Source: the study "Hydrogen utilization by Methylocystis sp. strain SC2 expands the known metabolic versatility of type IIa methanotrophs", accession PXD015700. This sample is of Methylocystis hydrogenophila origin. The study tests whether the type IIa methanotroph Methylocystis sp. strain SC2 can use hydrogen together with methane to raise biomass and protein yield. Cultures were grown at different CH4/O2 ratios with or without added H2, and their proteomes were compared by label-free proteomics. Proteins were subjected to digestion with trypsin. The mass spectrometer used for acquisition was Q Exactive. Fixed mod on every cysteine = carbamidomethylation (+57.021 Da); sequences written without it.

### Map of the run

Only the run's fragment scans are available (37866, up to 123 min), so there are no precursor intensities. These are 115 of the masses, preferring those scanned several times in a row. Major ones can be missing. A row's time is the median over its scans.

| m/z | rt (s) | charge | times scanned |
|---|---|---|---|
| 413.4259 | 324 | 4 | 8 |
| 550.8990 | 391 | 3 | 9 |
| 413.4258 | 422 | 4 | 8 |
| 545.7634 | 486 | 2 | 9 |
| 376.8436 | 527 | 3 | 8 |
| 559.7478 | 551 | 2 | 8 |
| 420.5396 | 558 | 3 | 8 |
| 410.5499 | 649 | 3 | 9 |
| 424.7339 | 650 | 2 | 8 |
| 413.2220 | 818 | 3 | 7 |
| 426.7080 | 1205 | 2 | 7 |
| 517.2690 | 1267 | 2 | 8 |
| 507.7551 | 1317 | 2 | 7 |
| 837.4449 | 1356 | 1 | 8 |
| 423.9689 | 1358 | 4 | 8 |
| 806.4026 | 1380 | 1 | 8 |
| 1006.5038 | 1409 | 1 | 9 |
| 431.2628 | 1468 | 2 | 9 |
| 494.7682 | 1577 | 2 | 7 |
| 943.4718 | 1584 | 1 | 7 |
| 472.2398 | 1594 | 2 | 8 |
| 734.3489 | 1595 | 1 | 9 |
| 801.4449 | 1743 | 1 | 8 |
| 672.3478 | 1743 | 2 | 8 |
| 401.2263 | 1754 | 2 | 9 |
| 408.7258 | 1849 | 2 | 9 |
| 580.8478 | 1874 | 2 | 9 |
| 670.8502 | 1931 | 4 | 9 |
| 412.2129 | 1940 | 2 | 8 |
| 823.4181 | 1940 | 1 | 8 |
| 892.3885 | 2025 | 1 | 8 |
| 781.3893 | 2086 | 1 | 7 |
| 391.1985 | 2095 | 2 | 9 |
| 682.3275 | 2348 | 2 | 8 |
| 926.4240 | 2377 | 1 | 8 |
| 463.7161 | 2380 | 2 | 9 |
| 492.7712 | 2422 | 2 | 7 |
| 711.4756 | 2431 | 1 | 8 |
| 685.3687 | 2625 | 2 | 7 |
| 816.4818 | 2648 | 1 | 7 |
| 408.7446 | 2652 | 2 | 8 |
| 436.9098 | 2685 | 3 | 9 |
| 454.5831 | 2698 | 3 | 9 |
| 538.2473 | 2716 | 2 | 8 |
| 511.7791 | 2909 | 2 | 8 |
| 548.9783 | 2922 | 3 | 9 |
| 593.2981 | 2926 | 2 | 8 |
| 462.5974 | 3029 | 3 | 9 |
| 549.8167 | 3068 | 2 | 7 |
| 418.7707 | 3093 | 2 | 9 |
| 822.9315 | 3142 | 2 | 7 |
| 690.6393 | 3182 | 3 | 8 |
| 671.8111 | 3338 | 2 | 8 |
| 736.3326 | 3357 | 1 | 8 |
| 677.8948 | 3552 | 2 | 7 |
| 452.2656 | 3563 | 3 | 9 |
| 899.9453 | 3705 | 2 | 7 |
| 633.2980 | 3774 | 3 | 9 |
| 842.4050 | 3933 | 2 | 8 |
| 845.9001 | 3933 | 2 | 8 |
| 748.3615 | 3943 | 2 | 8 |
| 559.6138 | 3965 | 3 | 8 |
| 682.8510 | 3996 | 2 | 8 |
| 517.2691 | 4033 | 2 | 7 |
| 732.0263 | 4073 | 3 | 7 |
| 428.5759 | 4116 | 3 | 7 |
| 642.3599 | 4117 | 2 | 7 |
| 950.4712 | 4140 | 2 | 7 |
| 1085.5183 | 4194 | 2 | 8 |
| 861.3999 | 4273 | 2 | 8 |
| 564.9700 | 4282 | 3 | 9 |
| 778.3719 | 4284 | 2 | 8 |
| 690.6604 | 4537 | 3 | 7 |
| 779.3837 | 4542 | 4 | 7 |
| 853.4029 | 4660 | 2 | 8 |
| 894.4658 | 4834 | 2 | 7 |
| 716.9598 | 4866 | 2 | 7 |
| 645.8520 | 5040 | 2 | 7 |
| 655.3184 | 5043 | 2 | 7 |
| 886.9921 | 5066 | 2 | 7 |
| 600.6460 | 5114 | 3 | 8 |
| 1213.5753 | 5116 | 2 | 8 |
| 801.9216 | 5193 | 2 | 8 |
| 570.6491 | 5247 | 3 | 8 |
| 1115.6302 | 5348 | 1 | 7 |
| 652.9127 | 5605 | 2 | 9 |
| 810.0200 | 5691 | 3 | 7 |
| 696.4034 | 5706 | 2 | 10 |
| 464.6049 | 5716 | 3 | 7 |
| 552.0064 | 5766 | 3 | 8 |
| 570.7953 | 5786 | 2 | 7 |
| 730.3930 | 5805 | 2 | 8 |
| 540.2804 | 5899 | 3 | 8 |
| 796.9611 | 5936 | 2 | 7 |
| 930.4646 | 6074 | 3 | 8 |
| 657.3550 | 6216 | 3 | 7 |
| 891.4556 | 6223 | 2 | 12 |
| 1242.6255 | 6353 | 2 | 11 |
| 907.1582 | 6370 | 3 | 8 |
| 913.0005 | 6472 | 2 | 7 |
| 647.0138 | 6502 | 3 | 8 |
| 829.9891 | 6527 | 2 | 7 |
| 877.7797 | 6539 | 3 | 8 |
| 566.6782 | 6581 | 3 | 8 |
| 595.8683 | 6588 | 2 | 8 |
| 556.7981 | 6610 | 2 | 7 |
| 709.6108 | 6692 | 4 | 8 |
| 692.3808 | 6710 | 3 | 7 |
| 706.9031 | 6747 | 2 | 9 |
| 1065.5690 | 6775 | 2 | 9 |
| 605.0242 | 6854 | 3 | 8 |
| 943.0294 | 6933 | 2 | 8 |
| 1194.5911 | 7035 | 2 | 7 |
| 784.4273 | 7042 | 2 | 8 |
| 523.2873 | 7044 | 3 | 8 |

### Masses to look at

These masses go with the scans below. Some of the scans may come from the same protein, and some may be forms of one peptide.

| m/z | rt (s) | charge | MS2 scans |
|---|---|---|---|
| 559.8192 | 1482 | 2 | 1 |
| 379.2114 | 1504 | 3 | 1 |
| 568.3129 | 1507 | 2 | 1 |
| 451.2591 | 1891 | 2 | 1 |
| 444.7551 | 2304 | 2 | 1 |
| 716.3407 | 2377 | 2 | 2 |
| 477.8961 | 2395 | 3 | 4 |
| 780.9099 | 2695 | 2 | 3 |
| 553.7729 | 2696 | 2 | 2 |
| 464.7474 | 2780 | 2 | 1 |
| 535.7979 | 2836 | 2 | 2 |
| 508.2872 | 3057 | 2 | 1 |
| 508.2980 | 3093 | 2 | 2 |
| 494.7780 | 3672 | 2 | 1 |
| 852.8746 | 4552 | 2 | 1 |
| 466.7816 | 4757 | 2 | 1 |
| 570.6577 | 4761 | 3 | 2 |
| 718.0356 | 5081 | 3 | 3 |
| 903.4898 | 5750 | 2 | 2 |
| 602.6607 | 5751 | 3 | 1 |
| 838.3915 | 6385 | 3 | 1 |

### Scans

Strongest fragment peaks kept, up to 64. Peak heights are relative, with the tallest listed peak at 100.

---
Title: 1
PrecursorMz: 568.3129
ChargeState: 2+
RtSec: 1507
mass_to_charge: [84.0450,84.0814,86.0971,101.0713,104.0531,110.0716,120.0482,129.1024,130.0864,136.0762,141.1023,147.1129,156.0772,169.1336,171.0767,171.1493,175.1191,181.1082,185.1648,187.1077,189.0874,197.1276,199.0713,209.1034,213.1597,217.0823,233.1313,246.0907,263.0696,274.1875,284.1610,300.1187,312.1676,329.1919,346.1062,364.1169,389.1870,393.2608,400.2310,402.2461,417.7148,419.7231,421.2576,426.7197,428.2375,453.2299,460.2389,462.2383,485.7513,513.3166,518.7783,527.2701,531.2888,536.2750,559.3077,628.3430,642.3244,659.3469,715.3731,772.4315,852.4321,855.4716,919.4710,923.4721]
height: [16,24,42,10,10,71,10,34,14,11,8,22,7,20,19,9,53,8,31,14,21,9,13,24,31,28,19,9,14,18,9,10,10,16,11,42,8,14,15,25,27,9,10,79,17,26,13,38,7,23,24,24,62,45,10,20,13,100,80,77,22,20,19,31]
Candidates:
#1 VLAHSDIAPGR, high, 99%
Protein: Thiamine-phosphate synthase (F7D13_09885, A0ABX6EIQ4, Methylocystis rosea)
Identified fragments: 175.1191 y1 | 329.1919 y3 | 400.2310 y4 | 513.3166 y5 | 628.3430 y6 | 715.3731 y7 | 852.4321 y8 | 426.7197 y8 2+ | 923.4721 y9 | 462.2383 y9 2+ | 518.7783 y10 2+ | 213.1597 b2 | 421.2576 b4 | 312.1676 y3-NH3 | 417.7148 y8-H2O 2+ | 453.2299 y9-H2O 2+ | 185.1648 a2 | 393.2608 a4 | 559.3077 prec-H2O 2+ | 181.1082 internal-AH-CO | 209.1034 internal-AH | 86.0971 imm(L/I) | 110.0716 imm(H)

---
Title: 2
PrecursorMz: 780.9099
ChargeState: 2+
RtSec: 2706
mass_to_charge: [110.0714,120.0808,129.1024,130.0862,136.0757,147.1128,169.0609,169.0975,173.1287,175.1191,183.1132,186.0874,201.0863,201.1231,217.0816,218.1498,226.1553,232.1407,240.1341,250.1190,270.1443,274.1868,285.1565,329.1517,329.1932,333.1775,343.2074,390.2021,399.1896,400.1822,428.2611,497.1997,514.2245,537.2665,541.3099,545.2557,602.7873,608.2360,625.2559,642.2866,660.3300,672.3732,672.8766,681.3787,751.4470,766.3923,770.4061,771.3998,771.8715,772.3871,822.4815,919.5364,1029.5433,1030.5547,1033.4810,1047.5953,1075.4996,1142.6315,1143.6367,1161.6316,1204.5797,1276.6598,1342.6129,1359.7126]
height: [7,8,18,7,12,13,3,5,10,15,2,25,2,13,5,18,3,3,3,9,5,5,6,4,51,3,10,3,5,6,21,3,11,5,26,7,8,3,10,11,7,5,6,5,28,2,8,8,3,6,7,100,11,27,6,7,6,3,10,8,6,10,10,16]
Candidates:
#1 ANVDNQPAPLPTPAR, high, 99%
Protein: FecR protein domain-containing protein (EHO51_07990, A0A3G8M4U6, Methylocystis rosea)
Identified fragments: 175.1191 y1 | 343.2074 y3 | 541.3099 y5 | 751.4470 y7 | 822.4815 y8 | 919.5364 y9 | 1047.5953 y10 | 1161.6316 y11 | 1276.6598 y12 | 186.0874 b2 | 285.1565 b3 | 400.1822 b4 | 514.2245 b5 | 642.2866 b6 | 1143.6367 y11-H2O | 169.0609 b2-NH3 | 497.1997 b5-NH3 | 625.2559 b6-NH3 | 772.3871 prec-NH3 2+ | 169.0975 internal-PA | 270.1443 internal-TPA

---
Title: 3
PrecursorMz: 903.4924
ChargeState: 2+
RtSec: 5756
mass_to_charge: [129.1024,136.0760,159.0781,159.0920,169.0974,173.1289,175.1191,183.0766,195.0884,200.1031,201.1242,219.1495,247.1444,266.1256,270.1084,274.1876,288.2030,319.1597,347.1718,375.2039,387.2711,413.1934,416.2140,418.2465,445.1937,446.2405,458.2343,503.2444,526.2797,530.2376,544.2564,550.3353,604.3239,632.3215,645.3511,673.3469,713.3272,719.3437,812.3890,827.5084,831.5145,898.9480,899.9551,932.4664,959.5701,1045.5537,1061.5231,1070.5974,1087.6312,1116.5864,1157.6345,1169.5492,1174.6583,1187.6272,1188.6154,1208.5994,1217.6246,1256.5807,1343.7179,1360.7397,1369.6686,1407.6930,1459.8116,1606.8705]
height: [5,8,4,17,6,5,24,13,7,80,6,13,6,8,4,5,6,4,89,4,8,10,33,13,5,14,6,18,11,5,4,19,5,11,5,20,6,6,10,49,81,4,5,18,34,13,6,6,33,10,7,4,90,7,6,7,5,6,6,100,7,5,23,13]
Candidates:
#1 AQFVWSQQPAIYLVR, fairly high, 90%
Protein: Methanol oxidation system protein MoxJ (moxJ, A0A3G8MBM1, Methylocystis rosea)
Identified fragments: 175.1191 y1 | 274.1876 y2 | 387.2711 y3 | 550.3353 y4 | 831.5145 y7 | 959.5701 y8 | 1087.6312 y9 | 1174.6583 y10 | 1360.7397 y11 | 1459.8116 y12 | 1606.8705 y13 | 200.1031 b2 | 347.1718 b3 | 446.2405 b4 | 632.3215 b5 | 1070.5974 y9-NH3 | 1157.6345 y10-NH3 | 1343.7179 y11-NH3 | 183.0766 b2-NH3 | 418.2465 a4 | 604.3239 a5 | 169.0974 internal-PA | 219.1495 internal-FV-CO | 247.1444 internal-FV | 375.2039 internal-QFV | 530.2376 internal-WSQQ | 136.0760 imm(Y) | 159.0920 imm(W)

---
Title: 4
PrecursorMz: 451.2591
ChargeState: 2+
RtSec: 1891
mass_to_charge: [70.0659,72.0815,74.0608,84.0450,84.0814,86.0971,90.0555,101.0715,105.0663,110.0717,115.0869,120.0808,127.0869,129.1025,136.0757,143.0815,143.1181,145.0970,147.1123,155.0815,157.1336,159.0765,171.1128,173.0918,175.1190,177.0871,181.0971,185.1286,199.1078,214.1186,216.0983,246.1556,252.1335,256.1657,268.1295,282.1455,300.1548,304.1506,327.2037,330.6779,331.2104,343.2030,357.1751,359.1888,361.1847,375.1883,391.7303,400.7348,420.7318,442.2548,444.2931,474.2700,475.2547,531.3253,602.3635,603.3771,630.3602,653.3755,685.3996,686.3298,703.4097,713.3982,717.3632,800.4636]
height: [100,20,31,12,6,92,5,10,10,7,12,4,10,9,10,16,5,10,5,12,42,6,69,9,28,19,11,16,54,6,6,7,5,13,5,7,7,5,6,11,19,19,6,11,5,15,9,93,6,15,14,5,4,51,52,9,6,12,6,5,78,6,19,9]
Candidates:
#1 TPTASIGVR, high, 99%
Protein: FecR protein domain-containing protein (EHO51_07990, A0A3G8M4U6, Methylocystis rosea)
Identified fragments: 175.1190 y1 | 331.2104 y3 | 444.2931 y4 | 531.3253 y5 | 602.3635 y6 | 703.4097 y7 | 800.4636 y8 | 400.7348 y8 2+ | 199.1078 b2 | 300.1548 b3 | 685.3996 y7-H2O | 343.2030 y7-H2O 2+ | 391.7303 y8-H2O 2+ | 181.0971 b2-H2O | 282.1455 b3-H2O | 74.0608 a1 | 171.1128 a2 | 442.2548 prec-H2O 2+ | 145.0970 internal-TA-CO | 155.0815 internal-TA-H2O | 159.0765 internal-AS | 173.0918 internal-TA | 357.1751 internal-PTAS | 70.0659 imm(P) | 72.0815 imm(V) | 86.0971 imm(L/I)

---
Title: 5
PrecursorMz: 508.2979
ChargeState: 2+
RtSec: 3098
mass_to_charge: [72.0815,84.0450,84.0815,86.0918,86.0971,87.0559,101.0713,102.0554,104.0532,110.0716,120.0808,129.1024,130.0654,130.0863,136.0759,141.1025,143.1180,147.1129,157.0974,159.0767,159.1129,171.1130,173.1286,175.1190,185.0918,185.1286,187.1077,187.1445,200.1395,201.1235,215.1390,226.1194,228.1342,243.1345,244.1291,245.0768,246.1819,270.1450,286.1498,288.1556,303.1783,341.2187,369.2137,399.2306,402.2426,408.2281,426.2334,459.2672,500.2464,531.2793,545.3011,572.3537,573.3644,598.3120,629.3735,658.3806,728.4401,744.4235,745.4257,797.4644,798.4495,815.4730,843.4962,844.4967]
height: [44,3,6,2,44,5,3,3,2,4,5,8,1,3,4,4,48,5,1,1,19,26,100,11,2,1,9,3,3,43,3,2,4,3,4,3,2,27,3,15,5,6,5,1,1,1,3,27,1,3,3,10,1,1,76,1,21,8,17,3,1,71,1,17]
Candidates:
#1 SLSVGLGVQR, high, 99%
Protein: FecR protein domain-containing protein (EHO51_07990, A0A3G8M4U6, Methylocystis rosea)
Identified fragments: 175.1190 y1 | 303.1783 y2 | 402.2426 y3 | 459.2672 y4 | 572.3537 y5 | 629.3735 y6 | 728.4401 y7 | 815.4730 y8 | 201.1235 b2 | 288.1556 b3 | 286.1498 y2-NH3 | 797.4644 y8-H2O | 798.4495 y8-NH3 | 399.2306 y8-H2O 2+ | 270.1450 b3-H2O | 369.2137 b4-H2O | 426.2334 b5-H2O | 173.1286 a2 | 129.1024 internal-VG-CO | 143.1180 internal-GL-CO | 157.0974 internal-VG | 159.1129 internal-SV-CO | 171.1130 internal-GL | 187.1077 internal-SV | 200.1395 internal-VQ-CO | 226.1194 internal-SVG-H2O | 228.1342 internal-VQ | 244.1291 internal-SVG | 72.0815 imm(V) | 84.0450 imm(Q-NH3) | 86.0971 imm(L/I) | 101.0713 imm(Q)

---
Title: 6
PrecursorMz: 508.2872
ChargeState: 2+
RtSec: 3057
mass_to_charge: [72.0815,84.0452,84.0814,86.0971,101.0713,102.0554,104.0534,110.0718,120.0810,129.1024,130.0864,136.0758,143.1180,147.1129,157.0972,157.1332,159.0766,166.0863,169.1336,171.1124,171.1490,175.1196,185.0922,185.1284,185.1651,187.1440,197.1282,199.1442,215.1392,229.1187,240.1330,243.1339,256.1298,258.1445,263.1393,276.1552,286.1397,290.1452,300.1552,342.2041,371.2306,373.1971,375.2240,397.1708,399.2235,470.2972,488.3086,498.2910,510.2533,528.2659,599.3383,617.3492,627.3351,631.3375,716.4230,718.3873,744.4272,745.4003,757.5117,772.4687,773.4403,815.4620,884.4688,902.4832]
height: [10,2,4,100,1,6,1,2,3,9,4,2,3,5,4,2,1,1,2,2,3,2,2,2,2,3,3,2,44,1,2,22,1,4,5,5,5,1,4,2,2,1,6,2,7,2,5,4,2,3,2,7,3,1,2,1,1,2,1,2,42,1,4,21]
Candidates:
#1 IEGVELVEK, high, 99%
Protein: Cyclic pyranopterin monophosphate synthase (moaC, A0A9W6GU57, Methylocystis echinoides)
Identified fragments: 147.1129 y1 | 276.1552 y2 | 375.2240 y3 | 488.3086 y4 | 617.3492 y5 | 716.4230 y6 | 773.4403 y7 | 902.4832 y8 | 243.1339 b2 | 300.1552 b3 | 399.2235 b4 | 528.2659 b5 | 129.1024 y1-H2O | 130.0864 y1-NH3 | 258.1445 y2-H2O | 470.2972 y4-H2O | 599.3383 y5-H2O | 884.4688 y8-H2O | 510.2533 b5-H2O | 215.1392 a2 | 371.2306 a4 | 157.0972 internal-GV | 229.1187 internal-VE | 286.1397 internal-EGV | 342.2041 internal-VEL | 72.0815 imm(V) | 84.0452 imm(E-H2O) | 84.0814 imm(K-NH3) | 86.0971 imm(L/I) | 102.0554 imm(E)

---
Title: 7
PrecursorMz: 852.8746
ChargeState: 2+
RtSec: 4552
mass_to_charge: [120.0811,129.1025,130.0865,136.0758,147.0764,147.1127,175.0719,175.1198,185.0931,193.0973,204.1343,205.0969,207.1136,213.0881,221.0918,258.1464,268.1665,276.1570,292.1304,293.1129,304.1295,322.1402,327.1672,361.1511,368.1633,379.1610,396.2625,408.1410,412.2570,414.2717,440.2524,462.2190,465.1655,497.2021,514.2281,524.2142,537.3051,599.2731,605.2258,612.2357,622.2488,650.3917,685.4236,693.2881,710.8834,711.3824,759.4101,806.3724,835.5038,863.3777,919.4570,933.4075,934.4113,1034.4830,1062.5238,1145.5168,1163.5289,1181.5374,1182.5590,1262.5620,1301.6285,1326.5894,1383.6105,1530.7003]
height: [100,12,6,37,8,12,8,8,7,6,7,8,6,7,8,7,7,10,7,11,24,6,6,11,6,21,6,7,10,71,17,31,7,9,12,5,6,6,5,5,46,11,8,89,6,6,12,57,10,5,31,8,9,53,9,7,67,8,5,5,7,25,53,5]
Candidates:
#1 SSFGYEDLLACGEEK, high, 99%
Protein: 3-hydroxydecanoyl-[acyl-carrier-protein] dehydratase (fabA, A0ABX6EIX5, Methylocystis rosea)
Identified fragments: 147.1127 y1 | 276.1570 y2 | 462.2190 y4 | 622.2488 y5 | 693.2881 y6 | 806.3724 y7 | 919.4570 y8 | 1034.4830 y9 | 1163.5289 y10 | 1326.5894 y11 | 1383.6105 y12 | 175.0719 b2 | 322.1402 b3 | 379.1610 b4 | 129.1025 y1-H2O | 130.0865 y1-NH3 | 258.1464 y2-H2O | 605.2258 y5-NH3 | 1145.5168 y10-H2O | 304.1295 b3-H2O | 361.1511 b4-H2O | 524.2142 b5-H2O | 147.0764 a2 | 193.0973 internal-GY-CO | 205.0969 internal-FG | 221.0918 internal-GY | 292.1304 internal-SFG | 293.1129 internal-YE | 368.1633 internal-FGY | 408.1410 internal-YED | 465.1655 internal-GYED | 497.2021 internal-FGYE | 120.0811 imm(F) | 136.0758 imm(Y)

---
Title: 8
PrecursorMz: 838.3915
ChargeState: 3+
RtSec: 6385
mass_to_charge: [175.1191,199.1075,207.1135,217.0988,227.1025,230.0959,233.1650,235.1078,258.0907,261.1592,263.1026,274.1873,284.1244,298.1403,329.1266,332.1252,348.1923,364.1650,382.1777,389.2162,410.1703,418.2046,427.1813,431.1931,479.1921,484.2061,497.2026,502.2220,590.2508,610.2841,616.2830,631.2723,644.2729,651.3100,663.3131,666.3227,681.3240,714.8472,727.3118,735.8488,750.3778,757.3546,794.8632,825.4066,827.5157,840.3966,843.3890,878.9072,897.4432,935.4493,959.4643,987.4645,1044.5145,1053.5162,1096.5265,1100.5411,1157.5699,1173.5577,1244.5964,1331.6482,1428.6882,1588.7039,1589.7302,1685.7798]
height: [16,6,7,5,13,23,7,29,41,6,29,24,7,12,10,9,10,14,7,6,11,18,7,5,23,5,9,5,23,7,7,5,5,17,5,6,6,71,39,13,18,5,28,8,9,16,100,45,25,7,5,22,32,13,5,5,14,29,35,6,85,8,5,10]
Candidates:
#1 FDFSFLAPCPSSGLFIHGDQDR, high, 99%
Protein: Alpha/beta fold hydrolase (EHO51_06750, A0A3G8M483, Methylocystis rosea)
Identified fragments: 175.1191 y1 | 418.2046 y3 | 590.2508 y5 | 727.3118 y6 | 840.3966 y7 | 987.4645 y8 | 1100.5411 y9 | 1157.5699 y10 | 1244.5964 y11 | 666.3227 y12 2+ | 1428.6882 y13 | 714.8472 y13 2+ | 1588.7039 y14 | 794.8632 y14 2+ | 1685.7798 y15 | 843.3890 y15 2+ | 878.9072 y16 2+ | 935.4493 y17 2+ | 263.1026 b2 | 410.1703 b3 | 497.2026 b4 | 644.2729 b5 | 757.3546 b6 | 479.1921 b4-H2O | 235.1078 a2 | 382.1777 a3 | 230.0959 internal-PC-CO | 233.1650 internal-FL-CO | 258.0907 internal-PC | 261.1592 internal-FL | 329.1266 internal-APC | 348.1923 internal-SFL

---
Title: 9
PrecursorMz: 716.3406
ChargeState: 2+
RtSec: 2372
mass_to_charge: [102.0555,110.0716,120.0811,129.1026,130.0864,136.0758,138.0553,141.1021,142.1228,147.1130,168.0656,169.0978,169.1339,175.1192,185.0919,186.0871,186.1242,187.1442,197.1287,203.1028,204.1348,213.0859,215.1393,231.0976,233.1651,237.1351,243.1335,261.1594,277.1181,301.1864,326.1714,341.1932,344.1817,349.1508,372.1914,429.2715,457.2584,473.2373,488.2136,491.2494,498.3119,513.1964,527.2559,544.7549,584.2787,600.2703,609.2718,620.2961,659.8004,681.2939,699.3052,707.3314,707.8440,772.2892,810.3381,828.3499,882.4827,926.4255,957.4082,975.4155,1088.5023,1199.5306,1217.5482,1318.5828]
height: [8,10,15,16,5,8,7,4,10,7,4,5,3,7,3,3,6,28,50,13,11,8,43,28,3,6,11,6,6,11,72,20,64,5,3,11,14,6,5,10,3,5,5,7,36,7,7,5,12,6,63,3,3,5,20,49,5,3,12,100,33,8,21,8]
Candidates:
#1 ITEIFEDGGEHGK, high, 99%
Protein: 3-hydroxydecanoyl-[acyl-carrier-protein] dehydratase (fabA, A0ABX6EIX5, Methylocystis rosea)
Identified fragments: 147.1130 y1 | 204.1348 y2 | 341.1932 y3 | 527.2559 y5 | 584.2787 y6 | 699.3052 y7 | 828.3499 y8 | 975.4155 y9 | 488.2136 y9 2+ | 1088.5023 y10 | 544.7549 y10 2+ | 1217.5482 y11 | 609.2718 y11 2+ | 1318.5828 y12 | 659.8004 y12 2+ | 215.1393 b2 | 344.1817 b3 | 129.1026 y1-H2O | 130.0864 y1-NH3 | 186.1242 y2-H2O | 681.2939 y7-H2O | 810.3381 y8-H2O | 957.4082 y9-H2O | 1199.5306 y11-H2O | 600.2703 y11-H2O 2+ | 197.1287 b2-H2O | 326.1714 b3-H2O | 187.1442 a2 | 707.3314 prec-H2O 2+ | 203.1028 internal-TE-CO | 213.0859 internal-TE-H2O | 231.0976 internal-TE | 233.1651 internal-IF-CO | 243.1335 internal-EI | 261.1594 internal-IF | 277.1181 internal-FE | 491.2494 internal-TEIF | 102.0555 imm(E) | 110.0716 imm(H) | 120.0811 imm(F)

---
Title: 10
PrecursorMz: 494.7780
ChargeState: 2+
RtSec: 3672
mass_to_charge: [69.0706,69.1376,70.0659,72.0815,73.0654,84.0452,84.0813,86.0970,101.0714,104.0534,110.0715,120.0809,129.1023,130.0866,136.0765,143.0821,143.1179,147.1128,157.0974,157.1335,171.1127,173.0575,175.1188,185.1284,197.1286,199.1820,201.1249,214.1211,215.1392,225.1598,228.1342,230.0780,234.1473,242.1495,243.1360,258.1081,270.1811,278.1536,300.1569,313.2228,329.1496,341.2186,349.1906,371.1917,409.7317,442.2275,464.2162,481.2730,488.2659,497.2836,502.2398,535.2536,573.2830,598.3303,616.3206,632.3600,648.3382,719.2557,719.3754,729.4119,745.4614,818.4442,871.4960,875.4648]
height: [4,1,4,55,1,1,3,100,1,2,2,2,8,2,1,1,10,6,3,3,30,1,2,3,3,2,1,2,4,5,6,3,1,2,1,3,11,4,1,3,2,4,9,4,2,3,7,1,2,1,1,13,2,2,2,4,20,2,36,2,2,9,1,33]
Candidates:
#1 IGVALADAMK, high, 99%
Protein: Methanol oxidation system protein MoxJ (moxJ, A0A3G8MBM1, Methylocystis rosea)
Identified fragments: 147.1128 y1 | 278.1536 y2 | 349.1906 y3 | 464.2162 y4 | 535.2536 y5 | 648.3382 y6 | 719.3754 y7 | 818.4442 y8 | 875.4648 y9 | 171.1127 b2 | 270.1811 b3 | 341.2186 b4 | 129.1023 y1-H2O | 130.0866 y1-NH3 | 143.1179 a2 | 313.2228 a4 | 157.0974 internal-GV | 157.1335 internal-AL-CO | 185.1284 internal-AL | 228.1342 internal-GVA | 258.1081 internal-ADA | 300.1569 internal-LAD | 371.1917 internal-ALAD | 72.0815 imm(V) | 84.0813 imm(K-NH3) | 86.0970 imm(L/I) | 104.0534 imm(M)

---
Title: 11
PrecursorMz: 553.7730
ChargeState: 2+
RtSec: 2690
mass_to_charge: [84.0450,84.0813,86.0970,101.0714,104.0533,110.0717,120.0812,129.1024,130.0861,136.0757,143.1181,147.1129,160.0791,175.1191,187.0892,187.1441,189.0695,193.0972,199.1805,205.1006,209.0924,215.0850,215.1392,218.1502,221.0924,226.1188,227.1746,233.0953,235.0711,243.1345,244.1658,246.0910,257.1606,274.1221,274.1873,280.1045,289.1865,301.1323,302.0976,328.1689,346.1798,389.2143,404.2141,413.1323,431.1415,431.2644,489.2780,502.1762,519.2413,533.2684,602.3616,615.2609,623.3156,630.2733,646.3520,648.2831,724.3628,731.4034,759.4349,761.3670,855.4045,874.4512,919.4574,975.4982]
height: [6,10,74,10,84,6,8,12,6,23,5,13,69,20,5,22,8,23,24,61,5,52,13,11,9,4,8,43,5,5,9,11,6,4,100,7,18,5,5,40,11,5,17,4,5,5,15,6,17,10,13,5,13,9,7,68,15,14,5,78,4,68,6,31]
Candidates:
#1 MTLIEDDAAK, high, 99%
Protein: Methanol oxidation system protein MoxJ (moxJ, A0A3G8MBM1, Methylocystis rosea)
Identified fragments: 147.1129 y1 | 218.1502 y2 | 289.1865 y3 | 404.2141 y4 | 519.2413 y5 | 648.2831 y6 | 761.3670 y7 | 874.4512 y8 | 975.4982 y9 | 233.0953 b2 | 346.1798 b3 | 129.1024 y1-H2O | 130.0861 y1-NH3 | 630.2733 y6-H2O | 215.0850 b2-H2O | 328.1689 b3-H2O | 205.1006 a2 | 187.1441 internal-TL-CO | 199.1805 internal-LI-CO | 215.1392 internal-TL | 227.1746 internal-LI | 243.1345 internal-IE | 302.0976 internal-DDA | 431.1415 internal-EDDA | 84.0450 imm(E-H2O) | 84.0813 imm(K-NH3) | 86.0970 imm(L/I) | 104.0533 imm(M)
Another precursor seems to contribute: MGGMEIATAAR, charge 2, m/z 554.27; its peaks: 175.1191 y1 | 189.0695 b2 | 246.0910 b3 | 489.2780 y5 | 602.3616 y6 | 731.4034 y7

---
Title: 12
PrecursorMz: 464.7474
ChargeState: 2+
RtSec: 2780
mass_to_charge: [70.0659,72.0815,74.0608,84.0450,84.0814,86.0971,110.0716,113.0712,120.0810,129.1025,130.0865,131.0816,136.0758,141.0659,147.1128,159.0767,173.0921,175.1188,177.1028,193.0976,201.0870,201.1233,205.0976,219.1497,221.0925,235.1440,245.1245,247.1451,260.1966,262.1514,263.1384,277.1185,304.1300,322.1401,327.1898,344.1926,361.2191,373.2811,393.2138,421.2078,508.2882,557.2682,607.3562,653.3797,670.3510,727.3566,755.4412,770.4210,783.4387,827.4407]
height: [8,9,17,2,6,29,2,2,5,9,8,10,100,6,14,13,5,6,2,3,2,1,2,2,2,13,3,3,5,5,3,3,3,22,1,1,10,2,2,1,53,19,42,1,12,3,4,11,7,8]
Candidates:
#1 TGYVFVSR, high, 99%
Protein: Methanol oxidation system protein MoxJ (moxJ, A0A3G8MBM1, Methylocystis rosea)
Identified fragments: 175.1188 y1 | 262.1514 y2 | 361.2191 y3 | 508.2882 y4 | 607.3562 y5 | 770.4210 y6 | 827.4407 y7 | 159.0767 b2 | 322.1401 b3 | 421.2078 b4 | 245.1245 y2-NH3 | 344.1926 y3-NH3 | 141.0659 b2-H2O | 304.1300 b3-H2O | 74.0608 a1 | 131.0816 a2 | 393.2138 a4 | 193.0976 internal-GY-CO | 219.1497 internal-VF-CO | 221.0925 internal-GY | 235.1440 internal-YV-CO | 247.1451 internal-VF | 263.1384 internal-YV | 72.0815 imm(V) | 120.0810 imm(F) | 136.0758 imm(Y)

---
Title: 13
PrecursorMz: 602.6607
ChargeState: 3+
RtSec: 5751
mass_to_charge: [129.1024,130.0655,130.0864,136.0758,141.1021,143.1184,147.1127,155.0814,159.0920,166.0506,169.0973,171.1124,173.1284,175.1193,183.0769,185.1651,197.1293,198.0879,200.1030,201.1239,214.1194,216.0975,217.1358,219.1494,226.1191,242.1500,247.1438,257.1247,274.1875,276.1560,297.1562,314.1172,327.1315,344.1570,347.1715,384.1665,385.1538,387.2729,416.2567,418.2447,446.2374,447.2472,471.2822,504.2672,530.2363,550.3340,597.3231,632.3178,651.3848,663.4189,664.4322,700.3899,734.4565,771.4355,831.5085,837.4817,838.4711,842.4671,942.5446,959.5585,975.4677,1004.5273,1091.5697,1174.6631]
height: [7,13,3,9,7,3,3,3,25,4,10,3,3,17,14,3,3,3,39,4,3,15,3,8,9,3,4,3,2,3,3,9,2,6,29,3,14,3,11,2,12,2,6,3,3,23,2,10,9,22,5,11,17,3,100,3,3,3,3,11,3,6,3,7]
The same neutral mass as scan 3, at another charge and at about the same time. Shared peaks include that scan's b5, y1, y2, y3, y4, y7, y8 and y10.
Candidates:
#1 AQFVWSQQPAIYLVR, high, 99%
Protein: Methanol oxidation system protein MoxJ (moxJ, A0A3G8MBM1, Methylocystis rosea)
Identified fragments: 175.1193 y1 | 274.1875 y2 | 387.2729 y3 | 550.3340 y4 | 663.4189 y5 | 734.4565 y6 | 831.5085 y7 | 416.2567 y7 2+ | 959.5585 y8 | 1174.6631 y10 | 200.1030 b2 | 347.1715 b3 | 446.2374 b4 | 632.3178 b5 | 975.4677 b8 | 942.5446 y8-NH3 | 183.0769 b2-NH3 | 418.2447 a4 | 141.1021 internal-PA-CO | 169.0973 internal-PA | 198.0879 internal-SQ-H2O | 216.0975 internal-SQ | 219.1494 internal-FV-CO | 226.1191 internal-QP | 247.1438 internal-FV | 257.1247 internal-QQ | 297.1562 internal-QPA | 344.1570 internal-SQQ | 530.2363 internal-WSQQ | 136.0758 imm(Y) | 159.0920 imm(W)

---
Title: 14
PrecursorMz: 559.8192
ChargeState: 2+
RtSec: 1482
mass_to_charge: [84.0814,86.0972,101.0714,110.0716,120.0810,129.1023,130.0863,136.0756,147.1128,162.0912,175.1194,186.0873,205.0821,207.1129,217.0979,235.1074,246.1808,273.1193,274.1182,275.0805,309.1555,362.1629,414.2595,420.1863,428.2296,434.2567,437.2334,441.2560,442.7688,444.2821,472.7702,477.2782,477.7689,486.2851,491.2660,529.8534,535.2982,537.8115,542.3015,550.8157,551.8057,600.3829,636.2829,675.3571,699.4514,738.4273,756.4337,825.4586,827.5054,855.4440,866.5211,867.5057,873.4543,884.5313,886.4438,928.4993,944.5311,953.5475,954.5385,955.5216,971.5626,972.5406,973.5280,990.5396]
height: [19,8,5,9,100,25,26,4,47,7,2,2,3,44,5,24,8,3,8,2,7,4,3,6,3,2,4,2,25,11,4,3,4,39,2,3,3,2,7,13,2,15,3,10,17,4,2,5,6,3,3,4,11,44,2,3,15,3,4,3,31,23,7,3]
Candidates:
#1 FSGQVRPTVK, high, 99%
Protein: 3-hydroxydecanoyl-[acyl-carrier-protein] dehydratase (fabA, A0ABX6EIX5, Methylocystis rosea)
Identified fragments: 147.1128 y1 | 246.1808 y2 | 444.2821 y4 | 600.3829 y5 | 699.4514 y6 | 827.5054 y7 | 414.2595 y7 2+ | 884.5313 y8 | 442.7688 y8 2+ | 971.5626 y9 | 486.2851 y9 2+ | 235.1074 b2 | 420.1863 b4 | 675.3571 b6 | 873.4543 b8 | 437.2334 b8 2+ | 129.1023 y1-H2O | 130.0863 y1-NH3 | 866.5211 y8-H2O | 867.5057 y8-NH3 | 434.2567 y8-NH3 2+ | 953.5475 y9-H2O | 954.5385 y9-NH3 | 477.2782 y9-H2O 2+ | 217.0979 b2-H2O | 274.1182 b3-H2O | 855.4440 b8-H2O | 428.2296 b8-H2O 2+ | 207.1129 a2 | 550.8157 prec-H2O 2+ | 186.0873 internal-GQ | 273.1193 internal-SGQ | 441.2560 internal-GQVR | 84.0814 imm(K-NH3) | 101.0714 imm(Q) | 120.0810 imm(F)

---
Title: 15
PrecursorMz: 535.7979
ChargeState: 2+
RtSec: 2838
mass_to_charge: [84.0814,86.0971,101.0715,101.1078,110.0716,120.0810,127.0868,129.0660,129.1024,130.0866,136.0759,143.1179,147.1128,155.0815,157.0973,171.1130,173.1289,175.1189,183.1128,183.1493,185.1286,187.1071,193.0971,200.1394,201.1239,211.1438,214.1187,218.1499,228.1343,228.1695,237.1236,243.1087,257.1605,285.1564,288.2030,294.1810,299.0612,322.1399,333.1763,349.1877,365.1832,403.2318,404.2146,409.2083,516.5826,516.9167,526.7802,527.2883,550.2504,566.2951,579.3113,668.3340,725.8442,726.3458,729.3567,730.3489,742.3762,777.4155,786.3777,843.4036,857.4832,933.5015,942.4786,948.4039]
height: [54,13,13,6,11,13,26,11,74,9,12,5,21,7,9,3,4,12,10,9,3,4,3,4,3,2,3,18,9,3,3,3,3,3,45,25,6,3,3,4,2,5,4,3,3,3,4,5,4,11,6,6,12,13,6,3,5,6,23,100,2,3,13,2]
Candidates:
#1 KVTYGIDFK, high, 99%
Protein: 3-hydroxydecanoyl-[acyl-carrier-protein] dehydratase (fabA, A0ABX6EIX5, Methylocystis rosea)
Identified fragments: 147.1128 y1 | 294.1810 y2 | 409.2083 y3 | 579.3113 y5 | 742.3762 y6 | 228.1695 b2 | 777.4155 b7 | 129.1024 y1-H2O | 130.0866 y1-NH3 | 211.1438 b2-NH3 | 101.1078 a1 | 527.2883 prec-NH3 2+ | 84.0814 imm(K-NH3) | 86.0971 imm(L/I) | 120.0810 imm(F) | 136.0759 imm(Y)
Another precursor seems to contribute: GAVGGYYDLR, charge 2, m/z 535.77; its peaks: 129.0660 b2 | 175.1189 y1 | 228.1343 b3 | 285.1564 b4 | 288.2030 y2 | 403.2318 y3 | 566.2951 y4 | 729.3567 y5 | 786.3777 y6 | 843.4036 y7

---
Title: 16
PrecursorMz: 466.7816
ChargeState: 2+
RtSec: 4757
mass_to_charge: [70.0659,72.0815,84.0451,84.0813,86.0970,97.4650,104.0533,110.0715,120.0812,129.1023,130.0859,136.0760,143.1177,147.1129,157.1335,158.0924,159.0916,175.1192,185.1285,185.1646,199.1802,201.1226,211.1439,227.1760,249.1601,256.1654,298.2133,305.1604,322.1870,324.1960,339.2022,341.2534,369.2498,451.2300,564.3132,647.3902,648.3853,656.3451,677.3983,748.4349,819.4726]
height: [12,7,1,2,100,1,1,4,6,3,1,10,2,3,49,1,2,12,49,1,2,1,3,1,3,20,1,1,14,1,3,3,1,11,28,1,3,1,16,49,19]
Candidates:
#1 IAAIM(+15.99)AAKK, low, 55%
Protein: Cyclic pyranopterin monophosphate synthase (moaC, A0A9W6GU57, Methylocystis echinoides), if the peptide is right
Identified fragments: 147.1129 y1 | 564.3132 y5 | 677.3983 y6 | 339.2022 y6 2+ | 748.4349 y7 | 819.4726 y8 | 185.1285 b2 | 256.1654 b3 | 369.2498 b4 | 129.1023 y1-H2O | 130.0859 y1-NH3 | 157.1335 a2 | 341.2534 a4 | 84.0813 imm(K-NH3) | 86.0970 imm(L/I) | 104.0533 imm(M)

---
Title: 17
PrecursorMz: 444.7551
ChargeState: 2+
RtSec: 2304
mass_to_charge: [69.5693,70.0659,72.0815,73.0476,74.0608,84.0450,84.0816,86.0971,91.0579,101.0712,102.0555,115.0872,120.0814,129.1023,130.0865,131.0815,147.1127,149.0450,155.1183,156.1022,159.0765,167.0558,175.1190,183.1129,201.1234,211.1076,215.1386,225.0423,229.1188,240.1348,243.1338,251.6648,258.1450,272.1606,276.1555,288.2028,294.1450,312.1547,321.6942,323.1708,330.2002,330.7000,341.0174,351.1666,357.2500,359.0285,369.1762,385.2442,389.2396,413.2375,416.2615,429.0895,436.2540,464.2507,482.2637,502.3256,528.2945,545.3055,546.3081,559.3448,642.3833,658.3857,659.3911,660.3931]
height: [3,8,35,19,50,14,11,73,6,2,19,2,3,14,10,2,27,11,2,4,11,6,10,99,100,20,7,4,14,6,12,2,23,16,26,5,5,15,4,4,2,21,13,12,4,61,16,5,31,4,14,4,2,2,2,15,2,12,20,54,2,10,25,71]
Candidates:
#1 EVTGLIEK, high, 99%
Protein: Alpha/beta fold hydrolase (EHO51_06750, A0A3G8M483, Methylocystis rosea)
Identified fragments: 147.1127 y1 | 276.1555 y2 | 389.2396 y3 | 502.3256 y4 | 251.6648 y4 2+ | 559.3448 y5 | 660.3931 y6 | 330.7000 y6 2+ | 229.1188 b2 | 129.1023 y1-H2O | 130.0865 y1-NH3 | 258.1450 y2-H2O | 642.3833 y6-H2O | 321.6942 y6-H2O 2+ | 211.1076 b2-H2O | 312.1547 b3-H2O | 369.1762 b4-H2O | 482.2637 b5-H2O | 102.0555 a1 | 201.1234 a2 | 131.0815 internal-TG-CO | 159.0765 internal-TG | 215.1386 internal-IE-CO | 243.1338 internal-IE | 272.1606 internal-TGL | 385.2442 internal-TGLI | 413.2375 internal-GLIE | 72.0815 imm(V) | 74.0608 imm(T) | 84.0450 imm(E-H2O) | 84.0816 imm(K-NH3) | 86.0971 imm(L/I)

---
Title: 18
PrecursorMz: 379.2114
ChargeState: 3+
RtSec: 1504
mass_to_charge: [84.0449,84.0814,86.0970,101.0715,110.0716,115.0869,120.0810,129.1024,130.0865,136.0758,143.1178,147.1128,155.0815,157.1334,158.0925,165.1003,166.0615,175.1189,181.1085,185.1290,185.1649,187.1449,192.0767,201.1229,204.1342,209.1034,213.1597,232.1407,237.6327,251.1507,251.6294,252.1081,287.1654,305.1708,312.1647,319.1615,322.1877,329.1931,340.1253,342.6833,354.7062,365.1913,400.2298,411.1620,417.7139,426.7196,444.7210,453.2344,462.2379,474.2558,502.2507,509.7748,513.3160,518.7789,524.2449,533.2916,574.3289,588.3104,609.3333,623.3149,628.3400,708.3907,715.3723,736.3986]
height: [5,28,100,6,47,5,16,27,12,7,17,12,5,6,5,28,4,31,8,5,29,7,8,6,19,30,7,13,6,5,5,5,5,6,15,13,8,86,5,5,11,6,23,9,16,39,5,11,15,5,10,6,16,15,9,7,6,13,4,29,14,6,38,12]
The same neutral mass as scan 1, at another charge and at about the same time. The peaks in common include that scan's y3, y4, y5, y6, y7, y8 2+, y9 2+ and y10 2+.
Candidates:
#1 VLAHSDIAPGR, high, 99%
Protein: Thiamine-phosphate synthase (F7D13_09885, A0ABX6EIQ4, Methylocystis rosea)
Identified fragments: 175.1189 y1 | 232.1407 y2 | 329.1931 y3 | 165.1003 y3 2+ | 400.2298 y4 | 513.3160 y5 | 628.3400 y6 | 715.3723 y7 | 426.7196 y8 2+ | 462.2379 y9 2+ | 518.7789 y10 2+ | 213.1597 b2 | 623.3149 b6 | 312.1647 b6 2+ | 736.3986 b7 | 158.0925 y1-NH3 | 417.7139 y8-H2O 2+ | 453.2344 y9-H2O 2+ | 509.7748 y10-H2O 2+ | 185.1649 a2 | 155.0815 internal-PG | 157.1334 internal-LA-CO | 181.1085 internal-AH-CO | 185.1290 internal-LA | 209.1034 internal-AH | 322.1877 internal-LAH | 340.1253 internal-HSD | 411.1620 internal-AHSD | 86.0970 imm(L/I) | 110.0716 imm(H)

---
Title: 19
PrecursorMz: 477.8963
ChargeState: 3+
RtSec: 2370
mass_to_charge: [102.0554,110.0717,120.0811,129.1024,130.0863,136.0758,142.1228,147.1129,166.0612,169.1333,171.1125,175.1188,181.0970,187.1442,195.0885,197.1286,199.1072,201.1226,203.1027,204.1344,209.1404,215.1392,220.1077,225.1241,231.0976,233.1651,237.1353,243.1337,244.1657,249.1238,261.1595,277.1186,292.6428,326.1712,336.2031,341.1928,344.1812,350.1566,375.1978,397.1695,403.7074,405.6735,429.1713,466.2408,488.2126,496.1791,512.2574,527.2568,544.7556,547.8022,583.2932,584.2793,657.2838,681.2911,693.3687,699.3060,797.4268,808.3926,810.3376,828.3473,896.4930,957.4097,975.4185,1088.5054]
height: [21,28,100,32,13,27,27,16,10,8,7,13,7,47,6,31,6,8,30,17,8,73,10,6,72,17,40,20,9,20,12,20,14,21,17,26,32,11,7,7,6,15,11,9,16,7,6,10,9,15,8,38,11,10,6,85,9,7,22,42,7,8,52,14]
The same neutral mass as scan 9, at another charge and at about the same time. The peaks in common include scan 9's y5, y6, y7, y8, y9, y9 2+, y10 and y10 2+.
Candidates:
#1 ITEIFEDGGEHGK, high, 99%
Protein: 3-hydroxydecanoyl-[acyl-carrier-protein] dehydratase (fabA, A0ABX6EIX5, Methylocystis rosea)
Identified fragments: 147.1129 y1 | 204.1344 y2 | 341.1928 y3 | 527.2568 y5 | 584.2793 y6 | 292.6428 y6 2+ | 699.3060 y7 | 350.1566 y7 2+ | 828.3473 y8 | 975.4185 y9 | 488.2126 y9 2+ | 1088.5054 y10 | 544.7556 y10 2+ | 215.1392 b2 | 344.1812 b3 | 129.1024 y1-H2O | 130.0863 y1-NH3 | 681.2911 y7-H2O | 810.3376 y8-H2O | 405.6735 y8-H2O 2+ | 957.4097 y9-H2O | 197.1286 b2-H2O | 326.1712 b3-H2O | 187.1442 a2 | 195.0885 internal-HG | 203.1027 internal-TE-CO | 225.1241 internal-EI-H2O | 231.0976 internal-TE | 233.1651 internal-IF-CO | 243.1337 internal-EI | 249.1238 internal-FE-CO | 261.1595 internal-IF | 277.1186 internal-FE | 102.0554 imm(E) | 110.0717 imm(H) | 120.0811 imm(F)

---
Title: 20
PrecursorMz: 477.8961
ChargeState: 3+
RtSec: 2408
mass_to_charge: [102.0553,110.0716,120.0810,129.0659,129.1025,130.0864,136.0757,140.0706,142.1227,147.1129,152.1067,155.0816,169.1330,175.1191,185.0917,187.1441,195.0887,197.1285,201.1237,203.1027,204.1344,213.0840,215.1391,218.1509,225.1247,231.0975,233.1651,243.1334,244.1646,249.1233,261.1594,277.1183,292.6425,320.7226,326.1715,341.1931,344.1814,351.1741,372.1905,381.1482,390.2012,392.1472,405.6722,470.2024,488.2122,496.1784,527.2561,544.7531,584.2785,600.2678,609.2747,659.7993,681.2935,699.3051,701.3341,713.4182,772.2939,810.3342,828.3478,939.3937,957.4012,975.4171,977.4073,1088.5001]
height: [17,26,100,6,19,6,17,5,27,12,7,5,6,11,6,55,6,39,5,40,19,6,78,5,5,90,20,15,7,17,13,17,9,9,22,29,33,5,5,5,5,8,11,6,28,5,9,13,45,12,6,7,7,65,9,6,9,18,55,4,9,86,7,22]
Same neutral mass as scan 9, at another charge. Shared peaks include scan 9's y7, y8, y9, y9 2+, y10, y10 2+, y11 2+ and y12 2+.
Candidates:
#1 ITEIFEDGGEHGK, high, 99%
Protein: 3-hydroxydecanoyl-[acyl-carrier-protein] dehydratase (fabA, A0ABX6EIX5, Methylocystis rosea)
Identified fragments: 147.1129 y1 | 204.1344 y2 | 341.1931 y3 | 527.2561 y5 | 584.2785 y6 | 292.6425 y6 2+ | 699.3051 y7 | 828.3478 y8 | 975.4171 y9 | 488.2122 y9 2+ | 1088.5001 y10 | 544.7531 y10 2+ | 609.2747 y11 2+ | 659.7993 y12 2+ | 215.1391 b2 | 344.1814 b3 | 129.1025 y1-H2O | 130.0864 y1-NH3 | 681.2935 y7-H2O | 810.3342 y8-H2O | 405.6722 y8-H2O 2+ | 957.4012 y9-H2O | 600.2678 y11-H2O 2+ | 197.1285 b2-H2O | 326.1715 b3-H2O | 187.1441 a2 | 195.0887 internal-HG | 203.1027 internal-TE-CO | 225.1247 internal-EI-H2O | 231.0975 internal-TE | 233.1651 internal-IF-CO | 243.1334 internal-EI | 249.1233 internal-FE-CO | 261.1594 internal-IF | 277.1183 internal-FE | 372.1905 internal-EIF-H2O | 390.2012 internal-EIF | 392.1472 internal-FED | 102.0553 imm(E) | 110.0716 imm(H) | 120.0810 imm(F)

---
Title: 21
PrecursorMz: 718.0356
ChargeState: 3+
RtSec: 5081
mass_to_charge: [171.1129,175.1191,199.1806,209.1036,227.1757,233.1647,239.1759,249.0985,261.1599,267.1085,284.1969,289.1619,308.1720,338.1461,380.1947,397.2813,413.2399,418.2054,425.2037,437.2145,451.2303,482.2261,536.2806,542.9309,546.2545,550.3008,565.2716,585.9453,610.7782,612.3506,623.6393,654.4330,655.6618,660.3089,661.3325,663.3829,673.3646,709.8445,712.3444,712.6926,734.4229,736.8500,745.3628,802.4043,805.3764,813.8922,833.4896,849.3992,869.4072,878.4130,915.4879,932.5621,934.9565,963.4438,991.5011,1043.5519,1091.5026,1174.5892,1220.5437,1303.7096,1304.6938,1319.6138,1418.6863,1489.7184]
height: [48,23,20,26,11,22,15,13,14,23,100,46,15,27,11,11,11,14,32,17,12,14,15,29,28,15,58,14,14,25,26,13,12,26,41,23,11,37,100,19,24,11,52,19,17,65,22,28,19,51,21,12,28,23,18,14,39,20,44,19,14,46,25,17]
Candidates:
#1 GILIEHAVVEGANHFFENR, high, 99%
Protein: Alpha/beta fold hydrolase (EHO51_06750, A0A3G8M483, Methylocystis rosea)
Identified fragments: 175.1191 y1 | 289.1619 y2 | 418.2054 y3 | 565.2716 y4 | 712.3444 y5 | 849.3992 y6 | 425.2037 y6 2+ | 963.4438 y7 | 482.2261 y7 2+ | 1091.5026 y9 | 546.2545 y9 2+ | 1220.5437 y10 | 610.7782 y10 2+ | 1319.6138 y11 | 660.3089 y11 2+ | 1418.6863 y12 | 709.8445 y12 2+ | 1489.7184 y13 | 745.3628 y13 2+ | 813.8922 y14 2+ | 878.4130 y15 2+ | 934.9565 y16 2+ | 623.6393 y16 3+ | 991.5011 y17 2+ | 661.3325 y17 3+ | 171.1129 b2 | 284.1969 b3 | 397.2813 b4 | 663.3829 b6 | 734.4229 b7 | 833.4896 b8 | 932.5621 b9 | 1303.7096 b13 | 736.8500 y13-NH3 2+ | 805.3764 y14-NH3 2+ | 869.4072 y15-H2O 2+ | 199.1806 internal-IL-CO | 209.1036 internal-HA | 227.1757 internal-IL | 249.0985 internal-EH-H2O | 267.1085 internal-EH | 308.1720 internal-HAV | 338.1461 internal-EHA | 380.1947 internal-IEH | 437.2145 internal-EHAV | 451.2303 internal-IEHA

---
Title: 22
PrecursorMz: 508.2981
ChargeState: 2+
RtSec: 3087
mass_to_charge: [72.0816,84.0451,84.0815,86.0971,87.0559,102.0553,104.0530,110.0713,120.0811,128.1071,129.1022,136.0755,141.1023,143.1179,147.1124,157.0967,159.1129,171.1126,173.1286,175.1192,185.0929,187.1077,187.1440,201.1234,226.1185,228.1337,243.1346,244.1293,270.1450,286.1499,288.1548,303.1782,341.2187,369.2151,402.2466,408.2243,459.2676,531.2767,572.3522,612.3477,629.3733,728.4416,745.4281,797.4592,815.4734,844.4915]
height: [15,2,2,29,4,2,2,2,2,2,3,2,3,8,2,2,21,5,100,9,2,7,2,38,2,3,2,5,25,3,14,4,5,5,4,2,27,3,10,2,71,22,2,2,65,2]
Same precursor as scan 5 and at about the same time. Shared peaks include scan 5's y1, y2, y3, y4, y5, y6, y7 and y8.
Candidates:
#1 SLSVGLGVQR, high, 99%
Protein: FecR protein domain-containing protein (EHO51_07990, A0A3G8M4U6, Methylocystis rosea)
Identified fragments: 175.1192 y1 | 303.1782 y2 | 402.2466 y3 | 459.2676 y4 | 572.3522 y5 | 629.3733 y6 | 728.4416 y7 | 815.4734 y8 | 201.1234 b2 | 288.1548 b3 | 286.1499 y2-NH3 | 612.3477 y6-NH3 | 797.4592 y8-H2O | 270.1450 b3-H2O | 369.2151 b4-H2O | 173.1286 a2 | 129.1022 internal-VG-CO | 143.1179 internal-GL-CO | 157.0967 internal-VG | 159.1129 internal-SV-CO | 171.1126 internal-GL | 187.1077 internal-SV | 226.1185 internal-SVG-H2O | 228.1337 internal-VQ | 244.1293 internal-SVG | 72.0816 imm(V) | 84.0451 imm(Q-NH3) | 86.0971 imm(L/I)

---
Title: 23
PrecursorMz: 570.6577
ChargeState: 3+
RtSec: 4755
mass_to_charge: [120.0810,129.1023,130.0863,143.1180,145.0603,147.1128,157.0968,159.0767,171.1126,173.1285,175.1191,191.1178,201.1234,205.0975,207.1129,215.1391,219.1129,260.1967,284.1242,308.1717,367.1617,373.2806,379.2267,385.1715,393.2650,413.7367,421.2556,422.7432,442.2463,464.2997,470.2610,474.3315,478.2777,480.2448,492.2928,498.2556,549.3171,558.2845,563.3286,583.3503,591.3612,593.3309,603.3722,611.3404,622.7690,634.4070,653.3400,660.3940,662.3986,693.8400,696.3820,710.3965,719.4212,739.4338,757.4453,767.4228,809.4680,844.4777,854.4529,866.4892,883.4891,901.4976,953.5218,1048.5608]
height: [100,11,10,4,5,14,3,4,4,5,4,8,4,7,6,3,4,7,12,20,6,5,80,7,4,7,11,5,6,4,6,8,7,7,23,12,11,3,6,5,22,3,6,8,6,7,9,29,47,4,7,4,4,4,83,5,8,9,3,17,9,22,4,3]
Candidates:
#1 LGHIAVAFGSPGETLLK, high, 99%
Protein: Methanol oxidation system protein MoxJ (moxJ, A0A3G8MBM1, Methylocystis rosea)
Identified fragments: 147.1128 y1 | 260.1967 y2 | 373.2806 y3 | 474.3315 y4 | 603.3722 y5 | 660.3940 y6 | 757.4453 y7 | 379.2267 y7 2+ | 844.4777 y8 | 422.7432 y8 2+ | 901.4976 y9 | 1048.5608 y10 | 171.1126 b2 | 308.1717 b3 | 421.2556 b4 | 492.2928 b5 | 591.3612 b6 | 662.3986 b7 | 809.4680 b8 | 866.4892 b9 | 953.5218 b10 | 129.1023 y1-H2O | 130.0863 y1-NH3 | 739.4338 y7-H2O | 413.7367 y8-H2O 2+ | 883.4891 y9-H2O | 442.2463 y9-H2O 2+ | 143.1180 a2 | 464.2997 a5 | 634.4070 a7 | 145.0603 internal-GS | 191.1178 internal-AF-CO | 205.0975 internal-FG | 215.1391 internal-TL | 219.1129 internal-AF | 284.1242 internal-PGE | 385.1715 internal-PGET | 498.2556 internal-PGETL | 611.3404 internal-PGETLL | 120.0810 imm(F)

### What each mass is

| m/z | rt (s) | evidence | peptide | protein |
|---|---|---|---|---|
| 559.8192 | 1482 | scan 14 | FSGQVRPTVK | fabA |
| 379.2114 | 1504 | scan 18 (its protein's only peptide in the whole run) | VLAHSDIAPGR | Thiamine-phosphate synthase (A0ABX6EIQ4) (rests on one peptide) |
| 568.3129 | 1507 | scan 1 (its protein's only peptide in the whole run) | VLAHSDIAPGR | Thiamine-phosphate synthase (A0ABX6EIQ4) (rests on one peptide) |
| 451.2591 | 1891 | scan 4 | TPTASIGVR | FecR protein domain-containing protein (A0A3G8M4U6) |
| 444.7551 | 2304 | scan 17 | EVTGLIEK | Alpha/beta fold hydrolase (A0A3G8M483) |
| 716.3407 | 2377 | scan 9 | ITEIFEDGGEHGK | fabA |
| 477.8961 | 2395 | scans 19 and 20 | ITEIFEDGGEHGK | fabA |
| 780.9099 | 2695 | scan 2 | ANVDNQPAPLPTPAR | FecR protein domain-containing protein (A0A3G8M4U6) |
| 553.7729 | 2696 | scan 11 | MTLIEDDAAK | moxJ |
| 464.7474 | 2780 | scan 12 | TGYVFVSR | moxJ |
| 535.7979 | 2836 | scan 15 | KVTYGIDFK | fabA |
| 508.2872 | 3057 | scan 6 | IEGVELVEK | moaC |
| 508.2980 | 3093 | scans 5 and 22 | SLSVGLGVQR | FecR protein domain-containing protein (A0A3G8M4U6) |
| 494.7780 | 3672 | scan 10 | IGVALADAMK | moxJ |
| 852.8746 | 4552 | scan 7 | SSFGYEDLLACGEEK | fabA |
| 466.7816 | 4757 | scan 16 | IAAIM(+15.99)AAKK (uncertain) | moaC, if the peptide is right |
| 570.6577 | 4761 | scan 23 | LGHIAVAFGSPGETLLK | moxJ |
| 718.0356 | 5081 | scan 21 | GILIEHAVVEGANHFFENR | Alpha/beta fold hydrolase (A0A3G8M483) |
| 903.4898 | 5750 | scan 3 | AQFVWSQQPAIYLVR | moxJ |
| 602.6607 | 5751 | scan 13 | AQFVWSQQPAIYLVR | moxJ |
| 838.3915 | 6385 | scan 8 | FDFSFLAPCPSSGLFIHGDQDR | Alpha/beta fold hydrolase (A0A3G8M483) |

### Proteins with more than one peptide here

- Scans 2, 4, 5 and 22: 3 peptides of FecR protein domain-containing protein (EHO51_07990, A0A3G8M4U6, Methylocystis rosea). These scans cover residues 45-54, 125-133 and 250-264 of its 405 residues.
- Scans 3, 10, 11, 12, 13 and 23: 5 peptides of Methanol oxidation system protein MoxJ (moxJ, A0A3G8MBM1, Methylocystis rosea). These scans cover residues 76-85, 88-102, 132-139, 157-173 and 238-247 of its 301 residues.
- Scans 7, 9, 14, 15, 19 and 20: 4 peptides of 3-hydroxydecanoyl-[acyl-carrier-protein] dehydratase (fabA, A0ABX6EIX5, Methylocystis rosea). These scans cover residues 6-20, 40-52 and 114-132 of its 174 residues.
- Scans 8, 17 and 21: 3 peptides of Alpha/beta fold hydrolase (EHO51_06750, A0A3G8M483, Methylocystis rosea). These scans cover residues 137-158, 164-171 and 177-195 of its 224 residues.